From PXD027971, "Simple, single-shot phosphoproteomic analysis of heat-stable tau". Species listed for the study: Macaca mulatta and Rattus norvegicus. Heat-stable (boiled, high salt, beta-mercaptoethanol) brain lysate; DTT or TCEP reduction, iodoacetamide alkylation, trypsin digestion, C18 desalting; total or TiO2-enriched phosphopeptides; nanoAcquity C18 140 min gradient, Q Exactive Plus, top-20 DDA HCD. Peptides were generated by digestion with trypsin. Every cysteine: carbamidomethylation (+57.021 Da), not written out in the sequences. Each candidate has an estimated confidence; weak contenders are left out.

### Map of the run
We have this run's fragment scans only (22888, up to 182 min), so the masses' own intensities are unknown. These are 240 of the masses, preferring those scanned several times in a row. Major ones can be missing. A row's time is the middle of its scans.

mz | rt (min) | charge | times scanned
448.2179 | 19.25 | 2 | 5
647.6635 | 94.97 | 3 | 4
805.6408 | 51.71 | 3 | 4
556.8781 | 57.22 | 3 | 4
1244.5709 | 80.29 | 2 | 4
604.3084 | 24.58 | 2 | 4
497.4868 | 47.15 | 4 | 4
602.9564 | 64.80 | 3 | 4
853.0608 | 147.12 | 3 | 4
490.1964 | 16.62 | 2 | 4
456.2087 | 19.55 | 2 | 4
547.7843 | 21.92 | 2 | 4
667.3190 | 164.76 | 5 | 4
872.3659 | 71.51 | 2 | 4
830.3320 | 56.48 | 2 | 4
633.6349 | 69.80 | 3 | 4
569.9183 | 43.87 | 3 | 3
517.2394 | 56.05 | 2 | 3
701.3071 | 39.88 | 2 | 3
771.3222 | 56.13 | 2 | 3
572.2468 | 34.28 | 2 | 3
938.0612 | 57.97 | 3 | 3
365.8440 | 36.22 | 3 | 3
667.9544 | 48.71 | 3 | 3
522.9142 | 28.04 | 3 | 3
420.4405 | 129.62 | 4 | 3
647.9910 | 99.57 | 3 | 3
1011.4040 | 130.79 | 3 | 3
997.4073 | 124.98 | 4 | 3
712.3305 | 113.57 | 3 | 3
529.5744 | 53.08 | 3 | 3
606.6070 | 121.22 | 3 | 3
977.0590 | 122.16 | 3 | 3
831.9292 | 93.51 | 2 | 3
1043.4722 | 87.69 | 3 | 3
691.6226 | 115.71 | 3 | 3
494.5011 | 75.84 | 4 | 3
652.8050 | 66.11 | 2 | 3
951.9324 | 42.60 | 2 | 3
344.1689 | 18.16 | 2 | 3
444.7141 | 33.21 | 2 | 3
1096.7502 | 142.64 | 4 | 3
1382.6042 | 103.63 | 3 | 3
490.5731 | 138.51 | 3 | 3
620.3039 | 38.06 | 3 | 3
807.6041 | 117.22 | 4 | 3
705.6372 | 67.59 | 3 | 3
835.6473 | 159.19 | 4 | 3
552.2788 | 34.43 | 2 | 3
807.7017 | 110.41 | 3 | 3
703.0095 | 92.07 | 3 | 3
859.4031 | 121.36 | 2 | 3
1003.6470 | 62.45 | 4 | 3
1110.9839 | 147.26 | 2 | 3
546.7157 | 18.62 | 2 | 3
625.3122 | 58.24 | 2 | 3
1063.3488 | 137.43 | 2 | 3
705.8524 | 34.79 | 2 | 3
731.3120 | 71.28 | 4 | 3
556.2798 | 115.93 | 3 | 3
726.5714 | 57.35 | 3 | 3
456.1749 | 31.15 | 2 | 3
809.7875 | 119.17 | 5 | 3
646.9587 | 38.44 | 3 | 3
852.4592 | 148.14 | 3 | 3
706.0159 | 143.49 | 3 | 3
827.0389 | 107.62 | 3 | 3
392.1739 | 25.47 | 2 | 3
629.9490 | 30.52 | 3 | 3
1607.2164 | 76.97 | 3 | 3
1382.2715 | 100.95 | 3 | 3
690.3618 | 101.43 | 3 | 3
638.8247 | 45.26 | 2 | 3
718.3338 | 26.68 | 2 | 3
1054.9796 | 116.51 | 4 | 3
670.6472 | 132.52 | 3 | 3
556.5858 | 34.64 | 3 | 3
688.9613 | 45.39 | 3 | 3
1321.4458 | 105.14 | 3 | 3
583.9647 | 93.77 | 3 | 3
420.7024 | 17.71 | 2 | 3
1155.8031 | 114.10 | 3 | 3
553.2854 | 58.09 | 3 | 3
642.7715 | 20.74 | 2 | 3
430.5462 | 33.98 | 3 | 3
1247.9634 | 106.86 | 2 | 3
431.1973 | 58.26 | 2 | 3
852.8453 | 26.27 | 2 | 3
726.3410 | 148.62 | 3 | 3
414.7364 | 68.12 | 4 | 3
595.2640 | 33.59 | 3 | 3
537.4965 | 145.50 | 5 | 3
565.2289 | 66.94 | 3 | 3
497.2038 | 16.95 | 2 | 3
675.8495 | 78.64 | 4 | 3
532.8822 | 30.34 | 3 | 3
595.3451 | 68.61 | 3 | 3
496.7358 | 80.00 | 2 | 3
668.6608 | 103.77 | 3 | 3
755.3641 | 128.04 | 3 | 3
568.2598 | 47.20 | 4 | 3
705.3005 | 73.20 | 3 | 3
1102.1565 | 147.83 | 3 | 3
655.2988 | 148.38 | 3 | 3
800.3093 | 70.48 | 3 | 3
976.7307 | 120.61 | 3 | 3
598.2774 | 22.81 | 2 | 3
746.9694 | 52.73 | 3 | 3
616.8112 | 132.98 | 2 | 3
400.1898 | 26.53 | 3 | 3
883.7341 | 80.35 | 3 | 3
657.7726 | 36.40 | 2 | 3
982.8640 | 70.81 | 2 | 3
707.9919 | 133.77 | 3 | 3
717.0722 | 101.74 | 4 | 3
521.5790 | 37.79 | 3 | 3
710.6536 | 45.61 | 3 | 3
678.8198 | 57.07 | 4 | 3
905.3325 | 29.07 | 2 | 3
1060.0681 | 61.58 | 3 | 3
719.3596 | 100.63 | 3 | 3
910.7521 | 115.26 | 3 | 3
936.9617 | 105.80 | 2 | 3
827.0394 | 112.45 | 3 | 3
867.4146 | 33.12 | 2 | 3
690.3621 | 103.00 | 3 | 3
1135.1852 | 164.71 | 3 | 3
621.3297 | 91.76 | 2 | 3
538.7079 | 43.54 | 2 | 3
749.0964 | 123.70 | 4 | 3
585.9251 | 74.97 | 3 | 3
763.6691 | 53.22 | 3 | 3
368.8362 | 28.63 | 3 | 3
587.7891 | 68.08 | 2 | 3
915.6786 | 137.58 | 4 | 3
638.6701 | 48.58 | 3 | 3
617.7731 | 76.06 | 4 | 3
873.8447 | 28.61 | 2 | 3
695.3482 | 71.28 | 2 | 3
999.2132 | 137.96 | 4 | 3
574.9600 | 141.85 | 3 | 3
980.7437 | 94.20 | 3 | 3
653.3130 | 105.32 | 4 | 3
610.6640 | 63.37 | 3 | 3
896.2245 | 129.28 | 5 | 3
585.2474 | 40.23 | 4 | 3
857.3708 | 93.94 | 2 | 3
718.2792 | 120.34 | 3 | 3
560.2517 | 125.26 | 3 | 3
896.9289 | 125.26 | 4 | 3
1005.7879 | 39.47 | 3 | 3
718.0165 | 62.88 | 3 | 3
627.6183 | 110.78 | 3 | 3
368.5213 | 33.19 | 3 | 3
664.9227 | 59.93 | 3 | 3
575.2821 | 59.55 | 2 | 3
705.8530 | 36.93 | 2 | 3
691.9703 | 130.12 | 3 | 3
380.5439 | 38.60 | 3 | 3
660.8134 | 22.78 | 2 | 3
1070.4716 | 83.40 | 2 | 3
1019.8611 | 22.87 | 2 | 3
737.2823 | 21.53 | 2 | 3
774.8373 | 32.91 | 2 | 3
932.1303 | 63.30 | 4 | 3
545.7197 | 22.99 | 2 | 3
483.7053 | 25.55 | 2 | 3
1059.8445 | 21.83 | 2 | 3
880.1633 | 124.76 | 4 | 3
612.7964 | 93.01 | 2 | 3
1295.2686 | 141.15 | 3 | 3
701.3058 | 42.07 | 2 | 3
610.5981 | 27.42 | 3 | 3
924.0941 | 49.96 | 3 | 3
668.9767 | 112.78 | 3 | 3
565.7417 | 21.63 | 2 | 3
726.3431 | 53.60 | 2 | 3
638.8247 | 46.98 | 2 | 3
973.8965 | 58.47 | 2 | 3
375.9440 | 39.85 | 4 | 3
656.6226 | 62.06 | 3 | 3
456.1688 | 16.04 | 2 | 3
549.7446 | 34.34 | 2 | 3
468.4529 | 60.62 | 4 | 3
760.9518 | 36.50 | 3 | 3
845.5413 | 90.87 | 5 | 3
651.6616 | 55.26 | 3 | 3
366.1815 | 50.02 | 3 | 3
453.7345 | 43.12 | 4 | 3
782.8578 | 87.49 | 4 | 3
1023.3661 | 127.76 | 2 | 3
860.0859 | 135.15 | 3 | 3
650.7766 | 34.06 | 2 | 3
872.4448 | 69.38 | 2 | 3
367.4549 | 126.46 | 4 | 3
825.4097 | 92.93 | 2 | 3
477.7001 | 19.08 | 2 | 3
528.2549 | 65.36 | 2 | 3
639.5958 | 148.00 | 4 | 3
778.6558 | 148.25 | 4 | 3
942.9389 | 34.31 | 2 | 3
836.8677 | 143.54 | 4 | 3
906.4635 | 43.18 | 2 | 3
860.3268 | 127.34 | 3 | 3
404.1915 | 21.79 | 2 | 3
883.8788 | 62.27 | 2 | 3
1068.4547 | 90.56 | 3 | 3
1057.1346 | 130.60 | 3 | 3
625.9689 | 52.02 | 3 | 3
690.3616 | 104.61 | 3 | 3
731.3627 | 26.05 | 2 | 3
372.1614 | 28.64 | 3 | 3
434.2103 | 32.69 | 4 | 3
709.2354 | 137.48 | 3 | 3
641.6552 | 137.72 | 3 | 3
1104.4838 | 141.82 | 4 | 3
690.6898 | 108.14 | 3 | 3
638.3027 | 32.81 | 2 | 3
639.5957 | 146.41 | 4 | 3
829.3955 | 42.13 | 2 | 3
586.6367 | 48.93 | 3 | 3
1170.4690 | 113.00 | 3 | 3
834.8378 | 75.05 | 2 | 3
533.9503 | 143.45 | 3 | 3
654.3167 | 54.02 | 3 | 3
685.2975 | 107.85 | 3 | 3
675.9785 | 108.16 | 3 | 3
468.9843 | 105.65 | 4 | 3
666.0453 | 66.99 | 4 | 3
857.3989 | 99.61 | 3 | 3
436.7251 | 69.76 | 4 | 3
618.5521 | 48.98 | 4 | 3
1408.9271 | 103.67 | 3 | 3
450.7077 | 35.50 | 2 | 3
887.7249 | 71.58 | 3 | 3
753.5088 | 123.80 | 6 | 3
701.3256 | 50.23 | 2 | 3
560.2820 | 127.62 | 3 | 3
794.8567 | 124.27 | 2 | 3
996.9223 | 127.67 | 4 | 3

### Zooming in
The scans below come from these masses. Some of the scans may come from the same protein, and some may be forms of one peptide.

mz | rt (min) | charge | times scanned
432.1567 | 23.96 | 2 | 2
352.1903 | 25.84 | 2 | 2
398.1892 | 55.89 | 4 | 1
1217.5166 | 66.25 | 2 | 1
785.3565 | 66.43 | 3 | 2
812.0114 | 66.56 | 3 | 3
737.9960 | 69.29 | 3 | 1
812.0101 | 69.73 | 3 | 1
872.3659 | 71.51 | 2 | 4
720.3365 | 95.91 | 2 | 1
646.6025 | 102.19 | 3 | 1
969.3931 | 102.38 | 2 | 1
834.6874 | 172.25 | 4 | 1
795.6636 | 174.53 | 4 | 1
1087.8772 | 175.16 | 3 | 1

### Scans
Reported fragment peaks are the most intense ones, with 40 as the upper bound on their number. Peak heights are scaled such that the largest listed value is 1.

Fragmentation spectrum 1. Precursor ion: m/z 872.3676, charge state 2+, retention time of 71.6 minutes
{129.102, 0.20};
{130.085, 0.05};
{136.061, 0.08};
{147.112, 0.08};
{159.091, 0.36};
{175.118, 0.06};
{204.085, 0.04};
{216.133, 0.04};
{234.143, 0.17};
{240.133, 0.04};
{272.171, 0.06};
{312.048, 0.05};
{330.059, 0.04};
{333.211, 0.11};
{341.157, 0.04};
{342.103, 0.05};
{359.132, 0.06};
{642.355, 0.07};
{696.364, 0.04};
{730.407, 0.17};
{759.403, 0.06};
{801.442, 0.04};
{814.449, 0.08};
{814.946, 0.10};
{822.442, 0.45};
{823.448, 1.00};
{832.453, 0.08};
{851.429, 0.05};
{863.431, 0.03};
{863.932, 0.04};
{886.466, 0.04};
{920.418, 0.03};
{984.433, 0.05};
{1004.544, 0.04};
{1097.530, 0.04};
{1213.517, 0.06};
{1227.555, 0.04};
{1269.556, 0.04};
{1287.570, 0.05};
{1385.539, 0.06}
Ions assigned: 147.11 = y1 +K, 234.14 = y2 +S, 333.21 = y3 +V, 730.41 = y7, 984.43 = y9 +SS(ph), 1385.54 = y14, 129.10 = y1-H2O, 130.09 = y1-NH3, 216.13 = y2-H2O, 1287.57 = y14-H3PO4, 341.16 = b3-H2O, 359.13 = internal WGD, 159.09 = imm W
Top candidate: ATWGDGGDSS(ph)PSNVVSK
Assignment confidence: fair
Other candidates: ATWGDGGDS(ph)SPSNVVSK (speculative)
Same sequence; the site is what is uncertain.

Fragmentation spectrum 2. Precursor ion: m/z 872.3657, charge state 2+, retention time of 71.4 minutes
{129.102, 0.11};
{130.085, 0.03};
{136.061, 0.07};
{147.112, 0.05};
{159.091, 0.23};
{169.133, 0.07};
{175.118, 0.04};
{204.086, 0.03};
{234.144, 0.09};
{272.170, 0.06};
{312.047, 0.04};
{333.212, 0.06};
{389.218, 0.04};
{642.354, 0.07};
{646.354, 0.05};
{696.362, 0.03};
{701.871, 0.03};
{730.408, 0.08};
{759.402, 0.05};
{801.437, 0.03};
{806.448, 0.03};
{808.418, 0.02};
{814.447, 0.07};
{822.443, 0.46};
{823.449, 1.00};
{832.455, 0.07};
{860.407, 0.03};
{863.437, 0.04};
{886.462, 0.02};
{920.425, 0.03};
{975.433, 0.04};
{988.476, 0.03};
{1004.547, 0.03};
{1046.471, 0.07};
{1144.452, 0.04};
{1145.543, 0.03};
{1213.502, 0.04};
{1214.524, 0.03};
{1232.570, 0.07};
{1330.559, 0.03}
Ions assigned: 147.11 = y1 +K, 234.14 = y2 +S, 333.21 = y3 +V, 730.41 = y7, 1213.50 = y12, 129.10 = y1-H2O, 130.09 = y1-NH3, 886.46 = y9-H3PO4, 159.09 = imm W
Top candidate: ATWGDGGDSS(ph)PSNVVSK
Assignment confidence: fair
Other candidates: ATWGDGGDS(ph)SPSNVVSK (speculative)
Same sequence; the site is what is uncertain.

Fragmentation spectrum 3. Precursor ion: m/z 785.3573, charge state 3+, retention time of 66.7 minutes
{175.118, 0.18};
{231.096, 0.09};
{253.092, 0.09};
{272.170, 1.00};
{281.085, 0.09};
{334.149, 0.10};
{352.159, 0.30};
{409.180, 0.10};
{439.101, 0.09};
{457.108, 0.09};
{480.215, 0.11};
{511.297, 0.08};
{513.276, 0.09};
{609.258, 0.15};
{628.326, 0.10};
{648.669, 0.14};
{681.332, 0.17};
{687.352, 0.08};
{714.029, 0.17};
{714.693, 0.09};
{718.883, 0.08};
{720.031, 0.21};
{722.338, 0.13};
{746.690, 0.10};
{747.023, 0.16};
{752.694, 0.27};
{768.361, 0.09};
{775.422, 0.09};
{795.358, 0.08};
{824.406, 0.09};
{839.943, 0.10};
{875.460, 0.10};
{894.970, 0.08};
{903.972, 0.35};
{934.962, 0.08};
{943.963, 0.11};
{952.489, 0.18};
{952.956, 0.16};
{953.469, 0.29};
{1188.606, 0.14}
Ions assigned: 175.12 = y1 +R, 272.17 = y2 +P, 352.16 = b3 +VDH, 409.18 = b4 +G, 480.22 = b5 +A, 609.26 = b6 +E, 722.34 = b7 +I, 511.30 = y5-H3PO4, 513.28 = y10-H3PO4 2+, 952.96 = y18-H3PO4 2+, 334.15 = b3-H2O, 824.41 = b16-H3PO4 2+, 752.69 = precursor-H3PO4 3+, 253.09 = internal DH
Top candidate: VDHGAEIITQS(ph)PSRSSVAS(ph)PR
Assignment confidence: fair
Other candidates: VDHGAEIIT(ph)QSPSRSSVAS(ph)PR (speculative)
Same sequence; the site is what is uncertain.

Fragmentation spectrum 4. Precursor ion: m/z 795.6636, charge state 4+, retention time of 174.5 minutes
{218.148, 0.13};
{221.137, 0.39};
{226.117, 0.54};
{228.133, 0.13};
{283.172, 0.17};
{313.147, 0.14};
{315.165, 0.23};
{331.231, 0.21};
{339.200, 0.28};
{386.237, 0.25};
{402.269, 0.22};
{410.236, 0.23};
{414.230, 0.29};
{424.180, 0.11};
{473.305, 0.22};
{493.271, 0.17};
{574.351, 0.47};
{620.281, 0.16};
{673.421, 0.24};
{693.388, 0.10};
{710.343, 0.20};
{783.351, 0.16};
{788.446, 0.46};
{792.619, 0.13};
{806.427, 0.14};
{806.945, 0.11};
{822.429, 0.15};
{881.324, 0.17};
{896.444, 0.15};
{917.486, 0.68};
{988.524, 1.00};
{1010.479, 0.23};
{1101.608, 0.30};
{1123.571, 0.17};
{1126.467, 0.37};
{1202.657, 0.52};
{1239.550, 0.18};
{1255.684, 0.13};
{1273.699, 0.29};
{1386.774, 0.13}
Ions assigned: 218.15 = y2 +AK, 331.23 = y3 +L, 402.27 = y4 +A, 473.31 = y5 +A, 574.35 = y6 +T, 673.42 = y7 +V, 788.45 = y8 +D, 917.49 = y9 +E, 988.52 = y10 +A, 1101.61 = y11 +L, 1202.66 = y12 +T, 1273.70 = y13 +A, 1386.77 = y14 +L, 315.17 = b3 +LSN, 414.23 = b4 +V, 1126.47 = b11, 1239.55 = b12 +L, 1255.68 = y13-H2O, 881.32 = b9-H2O, 386.24 = a4, 226.12 = internal PQ, 228.13 = internal IN, 313.15 = internal SPQ, 339.20 = internal PQL, 410.24 = internal PQLA
Top candidate: LSNVSSS(ph)GSINLLESPQLATLAEDVTAALAK
Assignment confidence: speculative
Other candidates: LSNVSS(ph)SGSINLLESPQLATLAEDVTAALAK (speculative); LSNVSSSGS(ph)INLLESPQLATLAEDVTAALAK (speculative); LSNVS(ph)SSGSINLLESPQLATLAEDVTAALAK (speculative)
Same sequence; the site is what is uncertain.

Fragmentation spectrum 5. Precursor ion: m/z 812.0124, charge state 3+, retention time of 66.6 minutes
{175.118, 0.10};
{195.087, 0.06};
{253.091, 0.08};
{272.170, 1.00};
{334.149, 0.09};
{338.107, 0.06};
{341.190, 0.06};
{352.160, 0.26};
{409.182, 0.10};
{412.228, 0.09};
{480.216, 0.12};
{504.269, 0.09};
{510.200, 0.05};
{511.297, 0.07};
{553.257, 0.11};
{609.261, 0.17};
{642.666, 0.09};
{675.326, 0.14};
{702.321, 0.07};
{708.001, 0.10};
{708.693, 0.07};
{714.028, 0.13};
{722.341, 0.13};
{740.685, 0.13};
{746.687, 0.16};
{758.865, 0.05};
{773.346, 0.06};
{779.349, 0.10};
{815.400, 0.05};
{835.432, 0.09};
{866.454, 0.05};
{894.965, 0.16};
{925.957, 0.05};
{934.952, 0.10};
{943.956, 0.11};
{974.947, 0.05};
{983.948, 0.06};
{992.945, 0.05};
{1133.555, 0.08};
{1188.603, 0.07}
Ions assigned: 175.12 = y1 +R, 272.17 = y2 +P, 510.20 = y4 +AS(ph), 352.16 = b3 +VDH, 409.18 = b4 +G, 480.22 = b5 +A, 609.26 = b6 +E, 722.34 = b7 +I, 835.43 = b8 +I, 341.19 = y3-H3PO4, 412.23 = y4-H3PO4, 511.30 = y5-H3PO4, 553.26 = y10-H3PO4 2+, 992.95 = y18-H3PO4 2+, 334.15 = b3-H2O, 1133.56 = b11-H3PO4, 779.35 = precursor-H3PO4 3+, 195.09 = internal HG, 253.09 = internal DH, 338.11 = internal VAS(ph)
Top candidate: VDHGAEIITQS(ph)PS(ph)RSSVAS(ph)PR
Assignment confidence: speculative
Other candidates: VDHGAEIITQS(ph)PSRSS(ph)VAS(ph)PR (speculative); VDHGAEIITQS(ph)PSRS(ph)SVAS(ph)PR (speculative)
Same sequence; the site is what is uncertain.

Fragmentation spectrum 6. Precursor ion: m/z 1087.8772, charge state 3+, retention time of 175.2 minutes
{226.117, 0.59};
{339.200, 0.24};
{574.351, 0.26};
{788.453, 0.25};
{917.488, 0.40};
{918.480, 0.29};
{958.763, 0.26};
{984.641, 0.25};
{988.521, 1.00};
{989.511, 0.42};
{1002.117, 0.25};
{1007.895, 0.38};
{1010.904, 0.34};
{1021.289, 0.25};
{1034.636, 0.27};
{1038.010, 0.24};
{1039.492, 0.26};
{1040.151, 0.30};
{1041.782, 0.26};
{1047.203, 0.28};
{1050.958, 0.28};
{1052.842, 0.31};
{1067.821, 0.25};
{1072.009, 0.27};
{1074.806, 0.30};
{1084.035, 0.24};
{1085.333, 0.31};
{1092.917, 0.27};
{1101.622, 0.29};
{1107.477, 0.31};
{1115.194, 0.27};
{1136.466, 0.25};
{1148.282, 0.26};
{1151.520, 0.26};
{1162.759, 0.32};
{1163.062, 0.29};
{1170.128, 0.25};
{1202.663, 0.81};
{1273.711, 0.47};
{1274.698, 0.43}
Ions assigned: 574.35 = y6, 788.45 = y8 +DV, 917.49 = y9 +E, 988.52 = y10 +A, 1101.62 = y11 +L, 1202.66 = y12 +T, 1273.71 = y13 +A, 339.20 = internal PQL
Top candidate: LSNVS(ph)SSGSINLLES(ph)PQLATLAEDVTAALAK at M+2
Assignment confidence: speculative
Other candidates: LSNVSS(ph)SGSINLLES(ph)PQLATLAEDVTAALAK at M+2 (speculative); LS(ph)NVSSSGSINLLES(ph)PQLATLAEDVTAALAK at M+2 (speculative); LSNVSSS(ph)GSINLLES(ph)PQLATLAEDVTAALAK at M+2 (speculative)
Same sequence; the site is what is uncertain.

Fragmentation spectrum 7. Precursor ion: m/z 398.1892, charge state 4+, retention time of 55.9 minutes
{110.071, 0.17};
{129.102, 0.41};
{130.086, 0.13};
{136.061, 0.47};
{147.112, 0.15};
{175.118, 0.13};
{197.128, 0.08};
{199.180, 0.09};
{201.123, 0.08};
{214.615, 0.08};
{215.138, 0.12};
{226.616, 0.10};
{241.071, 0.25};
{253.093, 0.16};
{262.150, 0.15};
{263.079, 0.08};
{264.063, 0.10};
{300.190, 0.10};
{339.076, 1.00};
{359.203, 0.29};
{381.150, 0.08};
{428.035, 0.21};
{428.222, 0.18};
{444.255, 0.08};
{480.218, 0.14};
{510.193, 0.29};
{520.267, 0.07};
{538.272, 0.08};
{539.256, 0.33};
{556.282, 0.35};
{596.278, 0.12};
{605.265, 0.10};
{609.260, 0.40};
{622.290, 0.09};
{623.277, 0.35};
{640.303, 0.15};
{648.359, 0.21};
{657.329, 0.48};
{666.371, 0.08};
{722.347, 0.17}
Ions assigned: 175.12 = y1 +R, 262.15 = y2 +S, 359.20 = y3 +P, 480.22 = b5, 609.26 = b6 +E, 722.35 = b7 +I, 428.22 = y4-H3PO4, 214.62 = y4-H3PO4 2+, 556.28 = y5-H3PO4, 657.33 = y6-H3PO4, 381.15 = internal DHGA, 510.19 = internal ITQS(ph), 110.07 = imm H
Top candidate: VDHGAEIITQS(ph)PSR
Assignment confidence: firm

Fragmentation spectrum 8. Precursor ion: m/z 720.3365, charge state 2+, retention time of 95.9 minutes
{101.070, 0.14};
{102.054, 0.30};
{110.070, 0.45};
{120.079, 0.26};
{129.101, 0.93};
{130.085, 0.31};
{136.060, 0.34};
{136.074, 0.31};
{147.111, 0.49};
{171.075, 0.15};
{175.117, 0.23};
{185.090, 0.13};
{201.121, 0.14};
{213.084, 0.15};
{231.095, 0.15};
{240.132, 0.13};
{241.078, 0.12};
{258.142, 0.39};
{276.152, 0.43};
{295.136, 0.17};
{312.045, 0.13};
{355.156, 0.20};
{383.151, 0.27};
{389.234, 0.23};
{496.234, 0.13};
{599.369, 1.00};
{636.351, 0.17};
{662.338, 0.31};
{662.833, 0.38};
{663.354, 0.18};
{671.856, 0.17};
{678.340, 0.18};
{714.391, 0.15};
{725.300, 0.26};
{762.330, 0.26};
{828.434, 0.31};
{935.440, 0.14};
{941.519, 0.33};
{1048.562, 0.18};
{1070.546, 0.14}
Ions assigned: 147.11 = y1 +K, 276.15 = y2 +E, 389.23 = y3 +I, 599.37 = y5 +PL, 714.39 = y6 +D, 828.43 = y7 +N, 941.52 = y8 +L, 129.10 = y1-H2O, 130.09 = y1-NH3, 258.14 = y2-H2O, 171.08 = b2-H3PO4, 102.05 = imm E
Top candidate: S(ph)TTELNDPLIEK
Assignment confidence: fair
Other candidates: ST(ph)TELNDPLIEK (speculative)
Same sequence; the site is what is uncertain.

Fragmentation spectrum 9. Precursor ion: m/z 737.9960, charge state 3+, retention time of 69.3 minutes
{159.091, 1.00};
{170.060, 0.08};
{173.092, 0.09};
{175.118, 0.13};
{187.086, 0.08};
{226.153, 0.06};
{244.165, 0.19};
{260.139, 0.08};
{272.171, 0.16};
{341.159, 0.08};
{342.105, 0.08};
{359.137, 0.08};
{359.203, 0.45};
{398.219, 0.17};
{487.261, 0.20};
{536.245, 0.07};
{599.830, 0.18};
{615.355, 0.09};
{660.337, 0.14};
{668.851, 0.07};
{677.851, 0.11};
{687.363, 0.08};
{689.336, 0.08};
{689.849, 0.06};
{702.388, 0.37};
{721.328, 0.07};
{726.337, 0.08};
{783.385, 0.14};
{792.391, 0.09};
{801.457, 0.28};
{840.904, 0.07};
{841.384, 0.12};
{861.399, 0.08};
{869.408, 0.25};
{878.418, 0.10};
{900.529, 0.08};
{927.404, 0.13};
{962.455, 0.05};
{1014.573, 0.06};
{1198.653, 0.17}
Ions assigned: 175.12 = y1 +R, 359.20 = y3 +PS, 487.26 = y4 +Q, 615.36 = y5 +K, 702.39 = y6 +S, 801.46 = y7 +V, 900.53 = y8 +V, 1014.57 = y9 +N, 1198.65 = y11 +PS, 599.83 = y11 2+, 841.38 = y16 2+, 173.09 = b2 +AT, 677.85 = y13-H3PO4 2+, 792.39 = y16-H3PO4 2+, 878.42 = y18-H3PO4 2+, 341.16 = b3-H2O, 359.14 = internal WGD, 159.09 = imm W
Top candidate: ATWGDGGDSS(ph)PSNVVSKQPSR
Assignment confidence: fair
Other candidates: ATWGDGGDS(ph)SPSNVVSKQPSR (speculative)
Same sequence; the site is what is uncertain.

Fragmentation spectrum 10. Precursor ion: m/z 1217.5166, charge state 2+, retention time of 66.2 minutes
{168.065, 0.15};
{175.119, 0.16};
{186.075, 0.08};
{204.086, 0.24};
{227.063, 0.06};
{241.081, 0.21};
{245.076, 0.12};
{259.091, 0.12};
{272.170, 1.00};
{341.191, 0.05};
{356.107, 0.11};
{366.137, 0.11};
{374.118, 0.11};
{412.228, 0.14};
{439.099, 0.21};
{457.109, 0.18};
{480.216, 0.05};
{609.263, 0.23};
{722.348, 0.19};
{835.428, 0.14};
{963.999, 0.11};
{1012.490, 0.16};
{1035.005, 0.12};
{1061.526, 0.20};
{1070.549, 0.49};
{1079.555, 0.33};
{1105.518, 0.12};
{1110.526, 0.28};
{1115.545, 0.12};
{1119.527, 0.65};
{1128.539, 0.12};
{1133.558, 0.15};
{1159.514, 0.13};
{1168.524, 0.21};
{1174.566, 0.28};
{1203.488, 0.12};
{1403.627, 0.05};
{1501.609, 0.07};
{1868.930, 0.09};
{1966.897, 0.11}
Ions assigned: 175.12 = y1 +R, 272.17 = y2 +P, 1203.49 = y10, 480.22 = b5, 609.26 = b6 +E, 722.35 = b7 +I, 835.43 = b8 +I, 341.19 = y3-H3PO4, 412.23 = y4-H3PO4, 1105.52 = y10-H3PO4, 1501.61 = y13-H3PO4, 1133.56 = b11-H3PO4, 1168.52 = precursor-H3PO4 2+
Top candidate: VDHGAEIITQS(ph)PS(ph)RSSVAS(ph)PR
Assignment confidence: tentative
Other candidates: VDHGAEIITQS(ph)PSRS(ph)SVAS(ph)PR (speculative); VDHGAEIITQS(ph)PSRSS(ph)VAS(ph)PR (speculative)
Same sequence; the site is what is uncertain.

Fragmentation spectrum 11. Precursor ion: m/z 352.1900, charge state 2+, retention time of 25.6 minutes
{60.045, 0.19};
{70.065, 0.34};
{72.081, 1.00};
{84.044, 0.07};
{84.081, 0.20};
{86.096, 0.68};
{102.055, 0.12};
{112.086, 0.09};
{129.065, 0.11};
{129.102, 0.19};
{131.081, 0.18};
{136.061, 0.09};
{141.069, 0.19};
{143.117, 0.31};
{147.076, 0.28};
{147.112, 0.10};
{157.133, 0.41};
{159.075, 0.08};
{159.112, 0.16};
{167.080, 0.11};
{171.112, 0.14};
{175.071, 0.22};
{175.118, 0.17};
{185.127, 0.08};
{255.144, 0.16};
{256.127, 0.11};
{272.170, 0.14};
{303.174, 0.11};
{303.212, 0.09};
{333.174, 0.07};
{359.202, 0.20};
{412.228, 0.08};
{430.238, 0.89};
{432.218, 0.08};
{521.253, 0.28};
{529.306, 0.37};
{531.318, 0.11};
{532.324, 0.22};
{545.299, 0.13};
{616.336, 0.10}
Ions assigned: 175.12 = y1 +R, 272.17 = y2 +P, 359.20 = y3 +S, 430.24 = y4 +A, 529.31 = y5 +V, 616.34 = y6 +S, 175.07 = b2 +SS, 255.14 = y2-NH3, 412.23 = y4-H2O, 256.13 = b3-H2O, 60.05 = a1, 147.08 = a2, 131.08 = internal AS-CO, 143.12 = internal VA-CO, 159.08 = internal AS, 171.11 = internal VA, 70.07 = imm P, 72.08 = imm V, 112.09 = imm R-NH3
Top candidate: SSVASPR
Assignment confidence: firm

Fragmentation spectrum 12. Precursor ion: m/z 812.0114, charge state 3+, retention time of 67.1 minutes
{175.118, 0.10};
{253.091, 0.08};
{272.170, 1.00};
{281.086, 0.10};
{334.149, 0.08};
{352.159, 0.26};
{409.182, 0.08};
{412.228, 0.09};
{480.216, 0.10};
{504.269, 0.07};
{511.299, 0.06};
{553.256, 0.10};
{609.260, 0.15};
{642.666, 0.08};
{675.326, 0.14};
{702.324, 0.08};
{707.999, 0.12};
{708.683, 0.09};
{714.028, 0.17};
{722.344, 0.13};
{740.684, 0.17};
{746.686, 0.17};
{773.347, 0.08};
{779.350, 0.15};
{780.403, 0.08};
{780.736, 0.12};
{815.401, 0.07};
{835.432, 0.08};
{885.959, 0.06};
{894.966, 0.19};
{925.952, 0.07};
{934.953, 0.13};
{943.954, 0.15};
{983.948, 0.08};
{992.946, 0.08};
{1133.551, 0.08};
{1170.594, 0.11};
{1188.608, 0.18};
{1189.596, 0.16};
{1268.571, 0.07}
Ions assigned: 175.12 = y1 +R, 272.17 = y2 +P, 352.16 = b3 +VDH, 409.18 = b4 +G, 480.22 = b5 +A, 609.26 = b6 +E, 722.34 = b7 +I, 835.43 = b8 +I, 412.23 = y4-H3PO4, 511.30 = y5-H3PO4, 553.26 = y10-H3PO4 2+, 992.95 = y18-H3PO4 2+, 334.15 = b3-H2O, 1133.55 = b11-H3PO4, 779.35 = precursor-H3PO4 3+, 253.09 = internal DH
Top candidate: VDHGAEIITQS(ph)PS(ph)RSSVAS(ph)PR
Assignment confidence: speculative
Other candidates: VDHGAEIITQS(ph)PSRSS(ph)VAS(ph)PR (speculative); VDHGAEIITQS(ph)PSRS(ph)SVAS(ph)PR (speculative)
Same sequence; the site is what is uncertain.

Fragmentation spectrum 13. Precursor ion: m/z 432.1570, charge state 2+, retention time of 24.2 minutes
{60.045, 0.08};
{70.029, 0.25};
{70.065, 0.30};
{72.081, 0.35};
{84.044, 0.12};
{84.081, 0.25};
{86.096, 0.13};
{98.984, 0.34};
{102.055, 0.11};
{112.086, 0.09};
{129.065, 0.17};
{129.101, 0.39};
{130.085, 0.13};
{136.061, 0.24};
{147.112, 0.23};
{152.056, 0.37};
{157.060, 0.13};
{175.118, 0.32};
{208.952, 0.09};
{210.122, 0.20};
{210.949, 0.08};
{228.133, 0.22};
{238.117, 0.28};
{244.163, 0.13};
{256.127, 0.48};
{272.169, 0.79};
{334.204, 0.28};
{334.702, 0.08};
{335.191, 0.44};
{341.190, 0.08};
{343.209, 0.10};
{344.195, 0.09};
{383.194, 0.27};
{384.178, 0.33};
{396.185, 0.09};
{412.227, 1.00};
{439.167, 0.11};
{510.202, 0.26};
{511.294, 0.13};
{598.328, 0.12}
Ions assigned: 175.12 = y1 +R, 272.17 = y2 +P, 439.17 = y3 +S(ph), 510.20 = y4 +A, 341.19 = y3-H3PO4, 412.23 = y4-H3PO4, 511.29 = y5-H3PO4, 598.33 = y6-H3PO4, 157.06 = b2-H3PO4, 256.13 = b3-H3PO4, 60.05 = imm S, 70.07 = imm P, 72.08 = imm V, 112.09 = imm R-NH3
Top candidate: S(ph)SVAS(ph)PR
Assignment confidence: good
Other candidates: SS(ph)VAS(ph)PR (speculative)
Same sequence; the site is what is uncertain.

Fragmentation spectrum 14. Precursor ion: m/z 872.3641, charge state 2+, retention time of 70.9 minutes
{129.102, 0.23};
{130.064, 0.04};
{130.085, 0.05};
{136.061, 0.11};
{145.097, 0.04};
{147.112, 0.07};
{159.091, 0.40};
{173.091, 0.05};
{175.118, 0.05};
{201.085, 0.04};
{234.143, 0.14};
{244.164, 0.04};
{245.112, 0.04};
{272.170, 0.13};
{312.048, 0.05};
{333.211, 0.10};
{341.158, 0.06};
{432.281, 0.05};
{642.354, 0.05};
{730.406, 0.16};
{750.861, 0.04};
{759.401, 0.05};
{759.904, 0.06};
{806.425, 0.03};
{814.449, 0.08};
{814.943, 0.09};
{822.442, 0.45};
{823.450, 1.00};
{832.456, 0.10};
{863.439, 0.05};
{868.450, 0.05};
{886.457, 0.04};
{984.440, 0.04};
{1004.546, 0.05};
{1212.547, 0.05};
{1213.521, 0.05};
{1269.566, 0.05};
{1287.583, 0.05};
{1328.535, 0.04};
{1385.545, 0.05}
Ions assigned: 147.11 = y1 +K, 234.14 = y2 +S, 333.21 = y3 +V, 432.28 = y4 +V, 730.41 = y7 +PSN, 984.44 = y9 +SS(ph), 1328.54 = y13, 1385.55 = y14 +G, 173.09 = b2 +AT, 129.10 = y1-H2O, 130.09 = y1-NH3, 886.46 = y9-H3PO4, 1287.58 = y14-H3PO4, 341.16 = b3-H2O, 145.10 = a2, 159.09 = imm W
Top candidate: ATWGDGGDSS(ph)PSNVVSK
Assignment confidence: fair
Other candidates: ATWGDGGDS(ph)SPSNVVSK (speculative)
Same sequence; the site is what is uncertain.

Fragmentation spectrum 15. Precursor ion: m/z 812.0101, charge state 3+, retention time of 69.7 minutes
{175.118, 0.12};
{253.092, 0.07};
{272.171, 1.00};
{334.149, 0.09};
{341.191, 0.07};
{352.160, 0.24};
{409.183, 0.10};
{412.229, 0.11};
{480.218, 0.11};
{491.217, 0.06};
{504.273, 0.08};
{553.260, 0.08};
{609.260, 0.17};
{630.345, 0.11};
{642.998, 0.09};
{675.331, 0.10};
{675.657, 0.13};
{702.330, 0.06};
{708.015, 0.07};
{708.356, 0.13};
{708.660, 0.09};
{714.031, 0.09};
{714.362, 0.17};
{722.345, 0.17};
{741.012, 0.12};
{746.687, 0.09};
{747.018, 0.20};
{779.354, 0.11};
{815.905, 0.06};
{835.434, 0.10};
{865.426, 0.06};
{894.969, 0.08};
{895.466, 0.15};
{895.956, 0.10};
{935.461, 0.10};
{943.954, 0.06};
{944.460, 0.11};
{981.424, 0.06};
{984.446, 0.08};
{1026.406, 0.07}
Ions assigned: 175.12 = y1 +R, 272.17 = y2 +P, 352.16 = b3 +VDH, 409.18 = b4 +G, 480.22 = b5 +A, 609.26 = b6 +E, 722.35 = b7 +I, 835.43 = b8 +I, 341.19 = y3-H3PO4, 412.23 = y4-H3PO4, 553.26 = y10-H3PO4 2+, 334.15 = b3-H2O, 779.35 = precursor-H3PO4 3+, 253.09 = internal DH
Top candidate: VDHGAEIITQS(ph)PS(ph)RSSVAS(ph)PR
Assignment confidence: speculative
Other candidates: VDHGAEIITQS(ph)PSRS(ph)SVAS(ph)PR (speculative); VDHGAEIITQS(ph)PSRSS(ph)VAS(ph)PR (speculative)
Same sequence; the site is what is uncertain.

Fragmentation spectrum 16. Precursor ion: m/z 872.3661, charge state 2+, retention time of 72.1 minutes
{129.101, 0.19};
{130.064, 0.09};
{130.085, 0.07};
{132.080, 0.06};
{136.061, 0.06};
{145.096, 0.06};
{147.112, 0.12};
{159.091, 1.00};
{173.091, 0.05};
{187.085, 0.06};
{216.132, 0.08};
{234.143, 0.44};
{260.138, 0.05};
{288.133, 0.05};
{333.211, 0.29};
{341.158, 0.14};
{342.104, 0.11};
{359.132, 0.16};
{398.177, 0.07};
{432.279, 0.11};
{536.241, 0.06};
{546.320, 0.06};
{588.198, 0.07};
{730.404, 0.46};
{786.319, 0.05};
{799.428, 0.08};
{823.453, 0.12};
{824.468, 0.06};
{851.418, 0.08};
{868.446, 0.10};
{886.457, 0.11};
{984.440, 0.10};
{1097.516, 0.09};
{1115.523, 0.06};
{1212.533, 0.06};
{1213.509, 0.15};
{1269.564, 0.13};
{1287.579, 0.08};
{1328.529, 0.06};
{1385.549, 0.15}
Ions assigned: 147.11 = y1 +K, 234.14 = y2 +S, 333.21 = y3 +V, 432.28 = y4 +V, 546.32 = y5 +N, 730.40 = y7 +PS, 984.44 = y9 +SS(ph), 1213.51 = y12 +GGD, 1328.53 = y13 +D, 1385.55 = y14 +G, 786.32 = y15 2+ +W, 173.09 = b2 +AT, 129.10 = y1-H2O, 130.09 = y1-NH3, 216.13 = y2-H2O, 799.43 = y8-H3PO4, 886.46 = y9-H3PO4, 1115.52 = y12-H3PO4, 1287.58 = y14-H3PO4, 341.16 = b3-H2O, 398.18 = b4-H2O, 145.10 = a2, 260.14 = internal TW-CO, 288.13 = internal TW, 359.13 = internal WGD, 159.09 = imm W
Top candidate: ATWGDGGDSS(ph)PSNVVSK
Assignment confidence: good
Other candidates: ATWGDGGDS(ph)SPSNVVSK (speculative)
Same sequence; the site is what is uncertain.

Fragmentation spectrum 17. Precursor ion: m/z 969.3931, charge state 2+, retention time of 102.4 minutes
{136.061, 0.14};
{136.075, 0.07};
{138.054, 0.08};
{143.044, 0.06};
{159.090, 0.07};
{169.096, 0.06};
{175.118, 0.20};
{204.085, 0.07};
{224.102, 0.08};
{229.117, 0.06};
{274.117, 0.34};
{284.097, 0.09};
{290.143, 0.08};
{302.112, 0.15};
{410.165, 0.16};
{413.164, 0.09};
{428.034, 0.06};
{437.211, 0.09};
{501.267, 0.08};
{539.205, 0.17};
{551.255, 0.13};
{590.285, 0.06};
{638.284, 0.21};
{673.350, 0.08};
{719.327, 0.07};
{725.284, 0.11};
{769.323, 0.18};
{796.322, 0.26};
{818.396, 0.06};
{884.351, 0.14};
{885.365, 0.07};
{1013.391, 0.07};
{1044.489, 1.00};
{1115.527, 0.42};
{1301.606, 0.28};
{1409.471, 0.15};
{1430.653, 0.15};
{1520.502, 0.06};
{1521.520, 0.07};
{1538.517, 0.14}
Ions assigned: 175.12 = y1 +R, 590.29 = y5, 719.33 = y6 +E, 818.40 = y7 +V, 1044.49 = y9 +PE, 1115.53 = y10 +A, 1301.61 = y11 +W, 1430.65 = y12 +E, 224.10 = b3-H3PO4, 410.17 = b5-H3PO4, 539.21 = b6-H3PO4, 725.28 = b7-H3PO4, 796.32 = b8-H3PO4, 169.10 = internal AP, 229.12 = internal EV, 413.16 = internal PGEE, 159.09 = imm W
Top candidate: GS(ph)PGEEWAPEVEEASQR
Assignment confidence: good

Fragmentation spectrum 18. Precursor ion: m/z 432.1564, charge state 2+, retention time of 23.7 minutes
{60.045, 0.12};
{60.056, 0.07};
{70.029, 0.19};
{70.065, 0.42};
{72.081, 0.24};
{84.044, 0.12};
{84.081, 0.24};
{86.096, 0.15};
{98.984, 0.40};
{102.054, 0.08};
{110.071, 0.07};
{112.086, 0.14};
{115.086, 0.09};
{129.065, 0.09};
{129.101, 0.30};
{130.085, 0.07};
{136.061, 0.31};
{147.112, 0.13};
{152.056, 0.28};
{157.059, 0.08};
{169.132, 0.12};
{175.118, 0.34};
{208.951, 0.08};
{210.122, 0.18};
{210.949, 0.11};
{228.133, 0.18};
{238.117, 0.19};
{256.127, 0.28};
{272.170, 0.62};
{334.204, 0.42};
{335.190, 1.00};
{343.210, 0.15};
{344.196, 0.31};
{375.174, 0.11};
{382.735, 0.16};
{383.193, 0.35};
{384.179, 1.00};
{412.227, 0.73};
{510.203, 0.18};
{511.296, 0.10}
Same precursor as scan 13. The peaks in common include scan 13's y1, y2 and y4.
Ions assigned: 175.12 = y1 +R, 272.17 = y2 +P, 510.20 = y4 +AS(ph), 412.23 = y4-H3PO4, 511.30 = y5-H3PO4, 157.06 = b2-H3PO4, 256.13 = b3-H3PO4, 60.05 = imm S, 70.07 = imm P, 72.08 = imm V, 112.09 = imm R-NH3
Top candidate: S(ph)SVAS(ph)PR
Assignment confidence: tentative
Other candidates: SS(ph)VAS(ph)PR (tentative)
Same sequence; the site is what is uncertain.

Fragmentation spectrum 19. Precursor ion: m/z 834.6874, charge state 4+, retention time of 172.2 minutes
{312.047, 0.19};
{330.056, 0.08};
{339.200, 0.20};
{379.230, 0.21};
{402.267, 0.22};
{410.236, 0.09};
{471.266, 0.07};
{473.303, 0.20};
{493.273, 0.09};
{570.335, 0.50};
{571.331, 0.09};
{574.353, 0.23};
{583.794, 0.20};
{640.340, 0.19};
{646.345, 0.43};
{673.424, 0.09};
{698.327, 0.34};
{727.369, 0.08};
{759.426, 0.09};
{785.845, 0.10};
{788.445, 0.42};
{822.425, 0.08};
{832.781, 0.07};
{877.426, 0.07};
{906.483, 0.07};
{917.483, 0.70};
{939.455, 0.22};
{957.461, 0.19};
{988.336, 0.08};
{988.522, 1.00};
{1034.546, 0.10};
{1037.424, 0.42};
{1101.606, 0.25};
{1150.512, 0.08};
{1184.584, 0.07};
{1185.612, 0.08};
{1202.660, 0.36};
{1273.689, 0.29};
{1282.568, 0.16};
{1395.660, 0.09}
Ions assigned: 402.27 = y4, 473.30 = y5 +A, 574.35 = y6 +T, 673.42 = y7 +V, 788.45 = y8 +D, 917.48 = y9 +E, 988.52 = y10 +A, 1101.61 = y11 +L, 1202.66 = y12 +T, 1273.69 = y13 +A, 471.27 = b4, 570.34 = b5 +V, 1282.57 = b12, 1395.66 = b13 +L, 698.33 = b13 2+, 1185.61 = y12-NH3, 640.34 = b6-NH3, 727.37 = b7-NH3, 957.46 = b10-H3PO4, 1037.42 = b10-H2O, 1150.51 = b11-H2O, 1184.58 = b12-H3PO4, 339.20 = internal PQL, 410.24 = internal PQLA
Top candidate: RLSNVSSS(ph)GSINLLESPQLATLAEDVTAALAK
Assignment confidence: speculative
Other candidates: RLSNVSS(ph)SGSINLLESPQLATLAEDVTAALAK (speculative); RLSNVS(ph)SSGSINLLESPQLATLAEDVTAALAK (speculative); RLSNVSSSGS(ph)INLLESPQLATLAEDVTAALAK (speculative)
Same sequence; the site is what is uncertain.

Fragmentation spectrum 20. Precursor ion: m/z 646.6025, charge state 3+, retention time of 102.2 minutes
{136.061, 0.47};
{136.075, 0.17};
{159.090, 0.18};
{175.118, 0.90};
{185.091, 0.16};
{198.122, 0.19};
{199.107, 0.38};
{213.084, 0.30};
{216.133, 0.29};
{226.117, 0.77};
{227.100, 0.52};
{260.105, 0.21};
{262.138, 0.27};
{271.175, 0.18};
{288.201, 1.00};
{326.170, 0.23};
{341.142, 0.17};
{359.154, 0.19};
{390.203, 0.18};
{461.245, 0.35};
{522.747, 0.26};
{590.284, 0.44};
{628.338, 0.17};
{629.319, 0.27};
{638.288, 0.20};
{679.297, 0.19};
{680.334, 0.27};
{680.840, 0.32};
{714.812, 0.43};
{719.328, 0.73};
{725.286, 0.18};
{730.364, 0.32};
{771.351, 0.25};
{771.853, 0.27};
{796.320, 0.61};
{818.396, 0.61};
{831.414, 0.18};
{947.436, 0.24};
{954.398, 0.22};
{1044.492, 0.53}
The same neutral mass as scan 17, in a different charge state and at about the same time. Shared peaks include that scan's y1, y5, y6, y7 and y9.
Ions assigned: 175.12 = y1 +R, 390.20 = y3 +SQ, 461.25 = y4 +A, 590.28 = y5 +E, 719.33 = y6 +E, 818.40 = y7 +V, 947.44 = y8 +E, 1044.49 = y9 +P, 522.75 = y9 2+, 771.35 = y13-H2O 2+, 725.29 = b7-H3PO4, 796.32 = b8-H3PO4, 199.11 = internal PE-CO, 227.10 = internal PE, 326.17 = internal PEV, 159.09 = imm W, 771.85 = y13-H2O 2+ M+1
Top candidate: GS(ph)PGEEWAPEVEEASQR
Assignment confidence: firm

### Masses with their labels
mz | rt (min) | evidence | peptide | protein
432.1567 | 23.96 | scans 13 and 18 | S(ph)SVAS(ph)PR (site uncertain) | Map2
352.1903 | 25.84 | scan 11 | SSVASPR | Map2
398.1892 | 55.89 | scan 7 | VDHGAEIITQS(ph)PSR | Map2
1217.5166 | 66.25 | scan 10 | VDHGAEIITQS(ph)PS(ph)RSSVAS(ph)PR (only a guess) | Map2, if the peptide is right
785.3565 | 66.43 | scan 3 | VDHGAEIITQS(ph)PSRSSVAS(ph)PR (uncertain) | Map2, if the peptide is right
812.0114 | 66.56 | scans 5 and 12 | VDHGAEIITQS(ph)PS(ph)RSSVAS(ph)PR (site uncertain) | Map2
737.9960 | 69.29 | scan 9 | ATWGDGGDSS(ph)PSNVVSKQPSR (site uncertain) | Snap23
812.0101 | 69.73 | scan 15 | VDHGAEIITQS(ph)PS(ph)RSSVAS(ph)PR (site uncertain) | Map2
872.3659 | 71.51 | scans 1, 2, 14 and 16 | ATWGDGGDSS(ph)PSNVVSK (site uncertain) | Snap23
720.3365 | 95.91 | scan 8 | S(ph)TTELNDPLIEK (site uncertain) | Lmo7
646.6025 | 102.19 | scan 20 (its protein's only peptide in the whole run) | GS(ph)PGEEWAPEVEEASQR | Fmn2 (rests on one peptide)
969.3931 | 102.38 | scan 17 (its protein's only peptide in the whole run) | GS(ph)PGEEWAPEVEEASQR | Fmn2 (rests on one peptide)
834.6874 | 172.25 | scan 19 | RLSNVSSS(ph)GSINLLESPQLATLAEDVTAALAK (site uncertain) | Map2
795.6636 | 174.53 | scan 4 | LSNVSSS(ph)GSINLLESPQLATLAEDVTAALAK (site uncertain) | Map2
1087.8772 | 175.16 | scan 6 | LSNVS(ph)SSGSINLLES(ph)PQLATLAEDVTAALAK at M+2 (only a guess) | Map2, if the peptide is right

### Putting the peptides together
- Scans 1, 2, 9, 14 and 16: 2 peptides of Synaptosomal-associated protein 23 (Snap23, O70377, Rattus norvegicus). These scans cover residues 101-121 of its 210 residues.
- Scans 4, 5, 7, 11, 12, 13, 15, 18 and 19: 5 peptides of Microtubule-associated protein 2 (Map2, P15146, Rattus norvegicus). These scans cover residues 1806-1858 of its 1861 residues. Scans 3, 6 and 10 may belong here too.